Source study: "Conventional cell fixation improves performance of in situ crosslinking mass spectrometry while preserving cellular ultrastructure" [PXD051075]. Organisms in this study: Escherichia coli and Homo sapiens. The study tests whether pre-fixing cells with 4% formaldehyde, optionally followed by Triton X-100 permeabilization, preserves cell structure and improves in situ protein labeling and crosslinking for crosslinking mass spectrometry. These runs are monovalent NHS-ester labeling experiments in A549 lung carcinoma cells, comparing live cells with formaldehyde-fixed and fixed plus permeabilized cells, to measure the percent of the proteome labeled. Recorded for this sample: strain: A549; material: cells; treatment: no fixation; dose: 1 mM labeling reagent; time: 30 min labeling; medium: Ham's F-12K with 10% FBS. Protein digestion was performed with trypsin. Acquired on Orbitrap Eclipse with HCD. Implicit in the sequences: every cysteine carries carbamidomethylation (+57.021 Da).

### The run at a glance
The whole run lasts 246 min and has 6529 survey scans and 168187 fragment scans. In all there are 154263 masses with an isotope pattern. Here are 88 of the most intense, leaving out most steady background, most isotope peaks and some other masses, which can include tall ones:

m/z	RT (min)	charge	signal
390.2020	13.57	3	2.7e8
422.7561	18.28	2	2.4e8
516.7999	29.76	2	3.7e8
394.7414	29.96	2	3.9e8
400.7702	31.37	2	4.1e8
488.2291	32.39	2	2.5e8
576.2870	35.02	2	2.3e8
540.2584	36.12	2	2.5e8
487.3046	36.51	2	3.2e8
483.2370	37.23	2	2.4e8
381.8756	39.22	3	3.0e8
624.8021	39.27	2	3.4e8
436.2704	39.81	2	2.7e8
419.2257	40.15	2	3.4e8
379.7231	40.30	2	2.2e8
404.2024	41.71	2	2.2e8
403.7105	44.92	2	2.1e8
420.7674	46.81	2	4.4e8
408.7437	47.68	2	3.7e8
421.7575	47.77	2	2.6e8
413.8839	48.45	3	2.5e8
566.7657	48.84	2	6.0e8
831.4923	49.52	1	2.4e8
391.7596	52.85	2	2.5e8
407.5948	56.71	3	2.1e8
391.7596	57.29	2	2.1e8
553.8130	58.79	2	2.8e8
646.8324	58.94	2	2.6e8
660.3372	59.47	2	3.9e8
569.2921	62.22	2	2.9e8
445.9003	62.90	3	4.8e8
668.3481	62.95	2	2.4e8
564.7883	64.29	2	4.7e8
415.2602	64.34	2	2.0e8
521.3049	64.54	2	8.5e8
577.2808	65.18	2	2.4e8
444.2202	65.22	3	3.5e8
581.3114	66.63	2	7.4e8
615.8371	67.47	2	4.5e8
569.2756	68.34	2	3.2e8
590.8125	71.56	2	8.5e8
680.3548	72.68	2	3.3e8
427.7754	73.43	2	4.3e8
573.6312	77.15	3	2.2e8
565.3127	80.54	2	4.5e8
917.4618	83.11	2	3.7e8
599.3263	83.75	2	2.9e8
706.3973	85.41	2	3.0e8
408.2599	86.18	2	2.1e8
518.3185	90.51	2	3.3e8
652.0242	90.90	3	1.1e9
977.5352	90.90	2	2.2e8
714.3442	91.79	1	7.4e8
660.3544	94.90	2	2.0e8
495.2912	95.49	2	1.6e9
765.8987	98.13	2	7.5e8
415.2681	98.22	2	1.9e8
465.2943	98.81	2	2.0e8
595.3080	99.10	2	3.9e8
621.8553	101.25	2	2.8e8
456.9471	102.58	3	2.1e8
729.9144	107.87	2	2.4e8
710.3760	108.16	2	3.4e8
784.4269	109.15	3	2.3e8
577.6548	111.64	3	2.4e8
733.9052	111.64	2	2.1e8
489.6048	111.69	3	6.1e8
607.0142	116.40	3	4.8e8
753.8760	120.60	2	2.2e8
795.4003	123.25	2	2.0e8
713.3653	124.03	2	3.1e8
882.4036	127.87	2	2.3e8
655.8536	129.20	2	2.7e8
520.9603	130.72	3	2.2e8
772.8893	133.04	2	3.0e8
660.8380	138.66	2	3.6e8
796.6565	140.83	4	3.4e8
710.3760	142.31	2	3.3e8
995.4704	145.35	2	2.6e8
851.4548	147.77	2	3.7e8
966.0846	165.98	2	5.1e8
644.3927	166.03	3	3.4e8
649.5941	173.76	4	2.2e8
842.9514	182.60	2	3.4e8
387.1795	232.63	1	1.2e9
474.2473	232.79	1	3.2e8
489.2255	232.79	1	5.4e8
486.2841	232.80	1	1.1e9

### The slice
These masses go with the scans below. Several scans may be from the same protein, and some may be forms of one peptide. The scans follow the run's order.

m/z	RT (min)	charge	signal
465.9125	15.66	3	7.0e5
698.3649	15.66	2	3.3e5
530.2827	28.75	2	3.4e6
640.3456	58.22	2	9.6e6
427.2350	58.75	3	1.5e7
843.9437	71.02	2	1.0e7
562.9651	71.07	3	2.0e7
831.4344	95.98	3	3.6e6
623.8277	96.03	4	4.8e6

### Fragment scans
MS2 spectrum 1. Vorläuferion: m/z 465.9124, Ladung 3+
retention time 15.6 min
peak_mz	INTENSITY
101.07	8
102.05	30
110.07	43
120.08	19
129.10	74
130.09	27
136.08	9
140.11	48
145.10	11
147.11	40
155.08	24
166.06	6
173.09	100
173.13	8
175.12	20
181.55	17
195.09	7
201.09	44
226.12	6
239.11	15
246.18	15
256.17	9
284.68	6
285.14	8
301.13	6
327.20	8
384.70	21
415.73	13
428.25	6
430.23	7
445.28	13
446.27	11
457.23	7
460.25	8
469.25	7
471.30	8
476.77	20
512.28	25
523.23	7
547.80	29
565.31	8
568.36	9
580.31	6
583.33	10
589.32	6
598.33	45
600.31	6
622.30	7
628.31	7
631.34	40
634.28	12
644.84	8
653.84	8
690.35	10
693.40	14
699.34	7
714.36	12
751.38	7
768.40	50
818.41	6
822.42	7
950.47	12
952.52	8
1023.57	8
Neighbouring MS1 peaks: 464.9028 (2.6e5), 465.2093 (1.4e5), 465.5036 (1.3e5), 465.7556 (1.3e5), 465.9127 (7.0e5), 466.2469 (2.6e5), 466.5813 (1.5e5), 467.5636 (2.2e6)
Proposed peptide: AETAAK(prop)HGEAQVK (90%)
From: Phosphoglycerate mutase 1 (PGAM1, P18669) (or a close relative)
Ions assigned:
147.11,y1
246.18,y2
445.28,y4
631.34,y6
768.40,y7
384.70,y7^2+
952.52,y8
476.77,y8^2+
1023.57,y9
512.28,y9^2+
547.80,y10^2+
598.33,y11^2+
201.09,b2
822.42,b8
129.10,y1-18
130.09,y1-17
428.25,y4-17
751.38,y7-17
589.32,y11-18^2+
653.84,y12-18^2+
173.09,a2
195.09,int. HG
256.17,int. AK(prop)
327.20,int. AAK(prop)
101.07,imm Q
102.05,imm E
110.07,imm H

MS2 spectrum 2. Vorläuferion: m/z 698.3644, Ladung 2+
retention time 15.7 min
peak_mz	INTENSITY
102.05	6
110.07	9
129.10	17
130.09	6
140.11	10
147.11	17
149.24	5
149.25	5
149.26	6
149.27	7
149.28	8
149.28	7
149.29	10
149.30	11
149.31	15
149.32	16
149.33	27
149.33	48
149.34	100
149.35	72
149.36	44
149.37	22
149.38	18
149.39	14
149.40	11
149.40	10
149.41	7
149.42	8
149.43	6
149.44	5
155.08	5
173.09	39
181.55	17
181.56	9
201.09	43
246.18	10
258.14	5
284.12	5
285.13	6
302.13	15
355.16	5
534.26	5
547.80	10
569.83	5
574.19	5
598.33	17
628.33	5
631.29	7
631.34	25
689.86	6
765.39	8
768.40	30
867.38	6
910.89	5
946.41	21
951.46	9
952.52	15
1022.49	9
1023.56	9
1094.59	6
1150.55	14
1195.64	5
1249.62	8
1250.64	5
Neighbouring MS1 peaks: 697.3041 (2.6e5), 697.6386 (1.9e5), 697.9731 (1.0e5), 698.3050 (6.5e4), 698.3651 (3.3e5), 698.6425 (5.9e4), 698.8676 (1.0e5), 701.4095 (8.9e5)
The same neutral mass as scan 1, at another charge and at about the same time. The peaks in common include that scan's y1, y2, y6, y7, y8, y9, y10^2+ and y11^2+.
Proposed peptide: AETAAK(prop)HGEAQVK (90%)
From: Phosphoglycerate mutase 1 (PGAM1, P18669) (or a close relative)
Ions assigned:
147.11,y1
246.18,y2
631.34,y6
768.40,y7
952.52,y8
1023.56,y9
1094.59,y10
547.80,y10^2+
1195.64,y11
598.33,y11^2+
201.09,b2
302.13,b3
628.33,b6
765.39,b7
951.46,b9
1022.49,b10
1150.55,b11
1249.62,b12
129.10,y1-18
130.09,y1-17
284.12,b3-18
355.16,b4-18
173.09,a2
689.86,precursor-17^2+
102.05,imm E
110.07,imm H

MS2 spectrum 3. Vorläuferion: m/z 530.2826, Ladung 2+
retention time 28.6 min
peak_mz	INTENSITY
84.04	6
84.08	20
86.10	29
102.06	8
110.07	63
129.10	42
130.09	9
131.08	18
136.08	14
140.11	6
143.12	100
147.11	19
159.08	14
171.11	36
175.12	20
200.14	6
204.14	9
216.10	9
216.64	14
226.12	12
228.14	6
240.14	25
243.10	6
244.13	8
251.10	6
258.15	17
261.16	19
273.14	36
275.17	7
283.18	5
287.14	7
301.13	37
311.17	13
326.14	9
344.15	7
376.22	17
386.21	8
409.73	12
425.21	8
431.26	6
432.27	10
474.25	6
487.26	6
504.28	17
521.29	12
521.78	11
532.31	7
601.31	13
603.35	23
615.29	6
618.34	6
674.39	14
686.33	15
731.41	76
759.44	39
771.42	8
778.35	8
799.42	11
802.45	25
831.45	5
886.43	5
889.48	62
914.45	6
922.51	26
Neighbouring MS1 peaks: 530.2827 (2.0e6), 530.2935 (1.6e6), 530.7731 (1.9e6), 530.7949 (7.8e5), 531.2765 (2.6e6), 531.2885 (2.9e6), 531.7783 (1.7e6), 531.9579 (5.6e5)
Proposed peptide: HYGGLTGLNK (99%)
From: Phosphoglycerate mutase 1 (PGAM1, P18669) (or a close relative)
Ions assigned:
147.11,y1
261.16,y2
431.26,y4
532.31,y5
759.44,y8
922.51,y9
301.13,b2
686.33,b7
799.42,b8
129.10,y1-18
130.09,y1-17
244.13,y2-17
258.15,y5-17^2+
273.14,a2
771.42,a8
521.29,precursor-18^2+
521.78,precursor-17^2+
228.14,int. GGL
386.21,int. TGLN
84.08,imm K-17
86.10,imm L/I
110.07,imm H
136.08,imm Y

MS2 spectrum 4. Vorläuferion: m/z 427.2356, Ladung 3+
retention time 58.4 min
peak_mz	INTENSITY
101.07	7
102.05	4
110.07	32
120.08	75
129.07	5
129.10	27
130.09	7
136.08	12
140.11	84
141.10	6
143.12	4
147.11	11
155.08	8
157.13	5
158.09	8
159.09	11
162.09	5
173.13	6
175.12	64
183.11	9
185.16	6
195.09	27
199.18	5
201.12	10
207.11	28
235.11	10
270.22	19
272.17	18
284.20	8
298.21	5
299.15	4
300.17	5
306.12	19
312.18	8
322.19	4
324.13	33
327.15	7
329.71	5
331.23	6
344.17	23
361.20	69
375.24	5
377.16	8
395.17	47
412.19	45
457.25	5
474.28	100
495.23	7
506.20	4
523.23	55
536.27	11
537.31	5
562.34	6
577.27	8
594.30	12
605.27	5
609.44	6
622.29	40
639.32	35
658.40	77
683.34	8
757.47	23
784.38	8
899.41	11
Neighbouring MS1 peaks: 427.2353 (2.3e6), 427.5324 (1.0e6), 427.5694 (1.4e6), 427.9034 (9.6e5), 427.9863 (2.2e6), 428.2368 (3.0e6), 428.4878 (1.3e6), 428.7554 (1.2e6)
Proposed peptide: HGEAQVK(prop)IWR (90%)
From: Phosphoglycerate mutase 1 (PGAM1, P18669) (or a close relative)
Ions assigned:
175.12,y1
361.20,y2
474.28,y3
658.40,y4
329.71,y4^2+
757.47,y5
195.09,b2
324.13,b3
395.17,b4
523.23,b5
622.29,b6
158.09,y1-17
344.17,y2-17
457.25,y3-17
306.12,b3-18
377.16,b4-18
506.20,b5-17
605.27,b6-17
495.23,a5
594.30,a6
270.22,int. K(prop)I-28
284.20,int. VK(prop)
298.21,int. K(prop)I
300.17,int. IW
101.07,imm Q
102.05,imm E
110.07,imm H
159.09,imm W

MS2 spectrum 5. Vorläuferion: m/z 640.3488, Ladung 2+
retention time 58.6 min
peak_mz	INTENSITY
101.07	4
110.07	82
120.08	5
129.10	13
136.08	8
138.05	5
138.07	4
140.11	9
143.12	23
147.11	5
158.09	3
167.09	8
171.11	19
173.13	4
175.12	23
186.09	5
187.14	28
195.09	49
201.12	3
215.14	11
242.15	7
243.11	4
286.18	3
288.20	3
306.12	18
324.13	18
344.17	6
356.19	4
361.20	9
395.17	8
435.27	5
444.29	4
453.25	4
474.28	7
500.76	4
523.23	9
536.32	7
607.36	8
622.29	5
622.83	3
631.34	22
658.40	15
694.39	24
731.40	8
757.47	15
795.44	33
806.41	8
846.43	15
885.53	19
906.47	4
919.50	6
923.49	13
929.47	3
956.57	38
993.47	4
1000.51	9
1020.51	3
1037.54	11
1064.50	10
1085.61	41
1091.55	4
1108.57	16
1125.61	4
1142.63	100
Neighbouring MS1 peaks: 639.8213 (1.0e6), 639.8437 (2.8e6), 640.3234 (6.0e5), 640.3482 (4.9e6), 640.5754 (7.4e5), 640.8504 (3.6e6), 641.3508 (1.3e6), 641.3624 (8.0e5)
Same neutral mass as scan 4, in a different charge state and at about the same time. The peaks in common include that scan's b4, b5, b6, y1, y2, y3, y4 and y5.
Proposed peptide: HGEAQVK(prop)IWR (90%)
From: Phosphoglycerate mutase 1 (PGAM1, P18669) (or a close relative)
Ions assigned:
175.12,y1
361.20,y2
474.28,y3
658.40,y4
757.47,y5
885.53,y6
956.57,y7
1085.61,y8
1142.63,y9
195.09,b2
324.13,b3
395.17,b4
523.23,b5
622.29,b6
806.41,b7
919.50,b8
158.09,y1-17
344.17,y2-17
1125.61,y9-17
306.12,b3-18
167.09,a2
631.34,precursor-18^2+
101.07,imm Q
110.07,imm H

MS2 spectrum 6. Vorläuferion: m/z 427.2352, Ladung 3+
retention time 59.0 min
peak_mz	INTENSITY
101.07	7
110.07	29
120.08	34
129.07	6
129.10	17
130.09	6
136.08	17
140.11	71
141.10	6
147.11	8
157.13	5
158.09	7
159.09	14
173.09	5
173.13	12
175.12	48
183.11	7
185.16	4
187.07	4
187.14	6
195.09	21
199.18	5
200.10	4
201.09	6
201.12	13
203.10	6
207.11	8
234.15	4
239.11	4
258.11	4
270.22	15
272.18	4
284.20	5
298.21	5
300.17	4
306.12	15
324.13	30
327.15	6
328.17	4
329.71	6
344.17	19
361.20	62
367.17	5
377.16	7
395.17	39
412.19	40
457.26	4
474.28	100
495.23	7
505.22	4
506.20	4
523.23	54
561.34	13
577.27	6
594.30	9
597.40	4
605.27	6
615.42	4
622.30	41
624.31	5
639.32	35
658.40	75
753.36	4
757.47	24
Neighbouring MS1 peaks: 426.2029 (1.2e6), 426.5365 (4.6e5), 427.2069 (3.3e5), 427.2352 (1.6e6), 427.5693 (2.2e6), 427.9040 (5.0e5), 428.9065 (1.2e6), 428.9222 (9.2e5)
The same neutral mass as scan 5, in a different charge state and at about the same time. Recurring here: scan 5's b4, b5, b6, y1, y2, y3, y4 and y5.
Proposed peptide: HGEAQVK(prop)IWR (90%)
From: Phosphoglycerate mutase 1 (PGAM1, P18669) (or a close relative)
Ions assigned:
175.12,y1
361.20,y2
474.28,y3
658.40,y4
329.71,y4^2+
757.47,y5
195.09,b2
324.13,b3
395.17,b4
523.23,b5
622.30,b6
158.09,y1-17
344.17,y2-17
457.26,y3-17
306.12,b3-18
377.16,b4-18
505.22,b5-18
506.20,b5-17
605.27,b6-17
367.17,a4
495.23,a5
594.30,a6
173.09,int. EA-28
187.07,int. GE
200.10,int. AQ
201.09,int. EA
258.11,int. GEA
270.22,int. K(prop)I-28
272.18,int. IW-28
284.20,int. VK(prop)
298.21,int. K(prop)I
300.17,int. IW
101.07,imm Q
110.07,imm H
159.09,imm W

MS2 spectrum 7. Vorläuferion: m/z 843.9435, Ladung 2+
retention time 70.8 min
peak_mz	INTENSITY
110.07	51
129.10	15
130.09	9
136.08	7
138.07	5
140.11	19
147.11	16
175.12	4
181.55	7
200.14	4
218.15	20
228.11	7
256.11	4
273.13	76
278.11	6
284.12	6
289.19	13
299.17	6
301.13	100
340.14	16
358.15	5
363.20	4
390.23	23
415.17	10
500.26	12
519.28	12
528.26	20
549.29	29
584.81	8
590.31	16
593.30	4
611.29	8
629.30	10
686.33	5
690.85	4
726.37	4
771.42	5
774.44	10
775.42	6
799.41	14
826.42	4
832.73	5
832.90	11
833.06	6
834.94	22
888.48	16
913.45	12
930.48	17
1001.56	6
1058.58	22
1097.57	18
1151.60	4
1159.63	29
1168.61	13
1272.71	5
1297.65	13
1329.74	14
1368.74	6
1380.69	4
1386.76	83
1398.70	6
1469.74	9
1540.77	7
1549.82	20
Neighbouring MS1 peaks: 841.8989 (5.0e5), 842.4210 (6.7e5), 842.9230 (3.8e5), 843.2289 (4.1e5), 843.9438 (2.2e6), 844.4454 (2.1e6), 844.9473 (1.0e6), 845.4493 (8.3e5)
Compared with scan 3, this peptide measures about 627.32 Da heavier. Recurring here: scan 3's b2, b7, b8 and y1. Shifted by that mass: scan 3's y2 to 888.48 (y8 here), y4 to 1058.58 (y10 here), y5 to 1159.63 (y11 here), y8 to 1386.76 (y14 here), y9 to 1549.82 (y15 here).
Proposed peptide: HYGGLTGLNK(prop)AETAAK (90%)
From: Phosphoglycerate mutase 1 (PGAM1, P18669) (or a close relative)
Ions assigned:
147.11,y1
218.15,y2
289.19,y3
390.23,y4
519.28,y5
590.31,y6
774.44,y7
888.48,y8
1001.56,y9
1058.58,y10
1159.63,y11
1272.71,y12
1329.74,y13
1386.76,y14
1549.82,y15
775.42,y15^2+
301.13,b2
358.15,b3
415.17,b4
528.26,b5
629.30,b6
686.33,b7
799.41,b8
913.45,b9
1097.57,b10
549.29,b10^2+
1168.61,b11
584.81,b11^2+
1297.65,b12
1398.70,b13
1469.74,b14
1540.77,b15
129.10,y1-18
130.09,y1-17
200.14,y2-18
1368.74,y14-18
340.14,b3-18
611.29,b6-18
1380.69,b13-18
690.85,b13-18^2+
726.37,b14-18^2+
273.13,a2
500.26,a5
771.42,a8
834.94,precursor-18^2+
278.11,int. YGG
299.17,int. NK(prop)
110.07,imm H
136.08,imm Y

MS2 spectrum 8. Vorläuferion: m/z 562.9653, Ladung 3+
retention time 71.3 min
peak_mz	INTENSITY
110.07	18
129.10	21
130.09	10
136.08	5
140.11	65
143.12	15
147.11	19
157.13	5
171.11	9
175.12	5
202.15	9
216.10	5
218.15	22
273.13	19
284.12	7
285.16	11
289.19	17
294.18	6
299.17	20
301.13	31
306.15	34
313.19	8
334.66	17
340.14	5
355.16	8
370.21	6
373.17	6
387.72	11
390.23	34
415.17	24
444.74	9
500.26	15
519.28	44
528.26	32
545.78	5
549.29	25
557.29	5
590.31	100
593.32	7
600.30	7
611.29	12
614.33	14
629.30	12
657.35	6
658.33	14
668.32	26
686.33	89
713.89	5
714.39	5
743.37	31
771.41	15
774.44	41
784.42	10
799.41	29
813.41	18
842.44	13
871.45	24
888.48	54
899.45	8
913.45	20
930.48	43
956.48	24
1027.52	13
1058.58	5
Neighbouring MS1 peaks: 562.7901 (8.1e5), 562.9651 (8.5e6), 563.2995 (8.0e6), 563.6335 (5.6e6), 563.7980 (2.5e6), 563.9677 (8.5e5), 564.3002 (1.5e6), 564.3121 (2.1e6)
The same neutral mass as scan 7, in a different charge state. Shared peaks include scan 7's y2, y3, y4, y5, y6, y7, y8 and y10.
Proposed peptide: HYGGLTGLNK(prop)AETAAK (90%)
From: Phosphoglycerate mutase 1 (PGAM1, P18669) (or a close relative)
Ions assigned:
147.11,y1
218.15,y2
289.19,y3
390.23,y4
519.28,y5
590.31,y6
774.44,y7
387.72,y7^2+
888.48,y8
444.74,y8^2+
1058.58,y10
301.13,b2
415.17,b4
528.26,b5
629.30,b6
686.33,b7
799.41,b8
913.45,b9
549.29,b10^2+
129.10,y1-18
130.09,y1-17
871.45,y8-17
340.14,b3-18
611.29,b6-18
306.15,b6-18^2+
668.32,b7-18
334.66,b7-18^2+
273.13,a2
500.26,a5
658.33,a7
771.41,a8
557.29,precursor-17^3+
143.12,int. GL-28
171.11,int. GL
285.16,int. GLN
299.17,int. NK(prop)
370.21,int. NK(prop)A
373.17,int. AETA
110.07,imm H
136.08,imm Y

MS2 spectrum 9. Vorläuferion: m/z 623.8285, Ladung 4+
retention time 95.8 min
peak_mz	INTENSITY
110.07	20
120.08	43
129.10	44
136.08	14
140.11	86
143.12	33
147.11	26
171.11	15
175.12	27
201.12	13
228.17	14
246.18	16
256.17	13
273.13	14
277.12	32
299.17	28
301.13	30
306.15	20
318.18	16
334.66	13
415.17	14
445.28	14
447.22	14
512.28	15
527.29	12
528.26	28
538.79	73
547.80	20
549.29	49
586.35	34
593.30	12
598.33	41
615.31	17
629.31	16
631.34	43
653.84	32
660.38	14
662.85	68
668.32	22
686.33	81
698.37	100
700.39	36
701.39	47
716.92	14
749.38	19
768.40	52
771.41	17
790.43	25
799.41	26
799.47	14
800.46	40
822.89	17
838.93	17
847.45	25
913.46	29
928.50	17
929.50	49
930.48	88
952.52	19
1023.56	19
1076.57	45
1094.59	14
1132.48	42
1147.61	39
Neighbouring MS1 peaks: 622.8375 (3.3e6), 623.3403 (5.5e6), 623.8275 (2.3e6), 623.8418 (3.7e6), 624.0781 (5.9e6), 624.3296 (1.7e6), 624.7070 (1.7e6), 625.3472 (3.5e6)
Against scan 8, this peptide measures about 805.41 Da heavier. Recurring here: that scan's b4, b5, b6, b7, b8, b9, b10^2+ and y1. Moved by the same mass, divided by the ion's charge: that scan's y2 to 1023.56 (y9 here), y3 to 1094.59 (y10 here), y7^2+ to 790.43 (y14^2+ here), y8^2+ to 847.45 (y15^2+ here).
Proposed peptide: HYGGLTGLNK(prop)AETAAK(prop)HGEAQVK (90%)
From: Phosphoglycerate mutase 1 (PGAM1, P18669) (or a close relative)
Ions assigned:
147.11,y1
246.18,y2
445.28,y4
631.34,y6
768.40,y7
952.52,y8
318.18,y8^3+
1023.56,y9
512.28,y9^2+
1094.59,y10
547.80,y10^2+
598.33,y11^2+
662.85,y12^2+
698.37,y13^2+
790.43,y14^2+
527.29,y14^3+
847.45,y15^2+
301.13,b2
415.17,b4
528.26,b5
629.31,b6
686.33,b7
799.41,b8
913.46,b9
549.29,b10^2+
129.10,y1-18
228.17,y2-18
653.84,y12-18^2+
838.93,y15-17^2+
306.15,b6-18^2+
668.32,b7-18
334.66,b7-18^2+
273.13,a2
771.41,a8
143.12,int. GL-28
171.11,int. GL
256.17,int. K(prop)A
299.17,int. NK(prop)
110.07,imm H
136.08,imm Y

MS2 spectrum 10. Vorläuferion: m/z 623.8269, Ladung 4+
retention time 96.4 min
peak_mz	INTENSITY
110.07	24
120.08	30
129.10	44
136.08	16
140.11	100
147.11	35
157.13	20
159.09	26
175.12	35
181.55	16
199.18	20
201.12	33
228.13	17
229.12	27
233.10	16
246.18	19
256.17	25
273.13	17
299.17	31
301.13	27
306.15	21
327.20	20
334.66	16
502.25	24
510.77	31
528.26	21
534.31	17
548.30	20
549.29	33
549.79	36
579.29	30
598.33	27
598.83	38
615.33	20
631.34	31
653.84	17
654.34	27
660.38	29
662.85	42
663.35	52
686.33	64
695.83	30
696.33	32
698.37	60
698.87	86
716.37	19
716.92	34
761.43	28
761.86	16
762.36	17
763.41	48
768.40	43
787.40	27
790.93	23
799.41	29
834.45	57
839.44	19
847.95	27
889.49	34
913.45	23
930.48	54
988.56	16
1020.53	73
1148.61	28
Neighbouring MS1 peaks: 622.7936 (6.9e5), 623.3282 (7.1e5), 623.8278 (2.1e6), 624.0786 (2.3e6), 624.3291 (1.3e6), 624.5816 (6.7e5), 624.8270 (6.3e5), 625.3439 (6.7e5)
The same precursor as scan 9. Recurring here: that scan's b10^2+, y1, y2, y6, y7, y11^2+, y12^2+ and y13^2+.
Proposed peptide: HYGGLTGLNK(prop)AETAAK(prop)HGEAQVK (90%)
From: Phosphoglycerate mutase 1 (PGAM1, P18669) (or a close relative)
Ions assigned:
147.11,y1
246.18,y2
631.34,y6
768.40,y7
598.33,y11^2+
662.85,y12^2+
698.37,y13^2+
301.13,b2
528.26,b5
686.33,b7
799.41,b8
913.45,b9
549.29,b10^2+
129.10,y1-18
653.84,y12-18^2+
306.15,b6-18^2+
334.66,b7-18^2+
273.13,a2
228.13,int. GGL
299.17,int. AQV
327.20,int. AAK(prop)
110.07,imm H
136.08,imm Y
549.79,b10^2+ M+1
598.83,y11^2+ M+1
654.34,y12-18^2+ M+1
663.35,y12^2+ M+1
698.87,y13^2+ M+1

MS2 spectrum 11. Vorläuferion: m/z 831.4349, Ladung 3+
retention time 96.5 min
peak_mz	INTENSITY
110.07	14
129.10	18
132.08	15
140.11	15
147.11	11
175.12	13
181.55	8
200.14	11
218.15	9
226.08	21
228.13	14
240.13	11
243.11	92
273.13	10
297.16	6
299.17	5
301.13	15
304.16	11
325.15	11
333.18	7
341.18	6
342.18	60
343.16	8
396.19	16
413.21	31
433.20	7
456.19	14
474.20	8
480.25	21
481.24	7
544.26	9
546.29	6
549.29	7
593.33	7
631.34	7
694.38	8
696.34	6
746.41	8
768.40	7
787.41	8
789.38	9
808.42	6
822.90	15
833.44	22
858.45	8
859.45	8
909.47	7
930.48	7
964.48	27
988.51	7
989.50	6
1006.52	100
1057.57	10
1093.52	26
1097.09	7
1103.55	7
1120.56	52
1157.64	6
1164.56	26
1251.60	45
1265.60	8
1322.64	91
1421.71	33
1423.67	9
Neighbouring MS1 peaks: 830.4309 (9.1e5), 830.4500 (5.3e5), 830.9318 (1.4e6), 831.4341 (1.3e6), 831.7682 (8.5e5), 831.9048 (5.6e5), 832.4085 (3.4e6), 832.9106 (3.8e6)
Proposed peptide: HYGGLTGLNK(prop)AETAAK(prop)HGEAQVK (35%); or something unlisted (65%)
From: Phosphoglycerate mutase 1 (PGAM1, P18669) (or a close relative), if the peptide is right
Ions assigned:
147.11,y1
631.34,y6
768.40,y7
301.13,b2
549.29,b10^2+
129.10,y1-18
273.13,a2
110.07,imm H

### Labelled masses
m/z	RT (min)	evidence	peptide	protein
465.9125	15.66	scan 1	AETAAK(prop)HGEAQVK	PGAM1 (or a close relative)
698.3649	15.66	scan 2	AETAAK(prop)HGEAQVK	PGAM1 (or a close relative)
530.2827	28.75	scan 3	HYGGLTGLNK	PGAM1 (or a close relative)
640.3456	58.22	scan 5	HGEAQVK(prop)IWR	PGAM1 (or a close relative)
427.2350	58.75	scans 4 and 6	HGEAQVK(prop)IWR	PGAM1 (or a close relative)
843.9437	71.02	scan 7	HYGGLTGLNK(prop)AETAAK	PGAM1 (or a close relative)
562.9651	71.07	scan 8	HYGGLTGLNK(prop)AETAAK	PGAM1 (or a close relative)
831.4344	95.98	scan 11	HYGGLTGLNK(prop)AETAAK(prop)HGEAQVK (only a guess)	PGAM1 (or a close relative), if the peptide is right
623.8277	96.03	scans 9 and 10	HYGGLTGLNK(prop)AETAAK(prop)HGEAQVK	PGAM1 (or a close relative)

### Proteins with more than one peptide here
- Scans 1, 2, 3, 4, 5, 6, 7, 8, 9 and 10: 5 peptides of Phosphoglycerate mutase 1 (PGAM1, P18669). These scans cover residues 91-116 of its 254 residues. Each could also come from a close relative. Scan 11 may belong here too.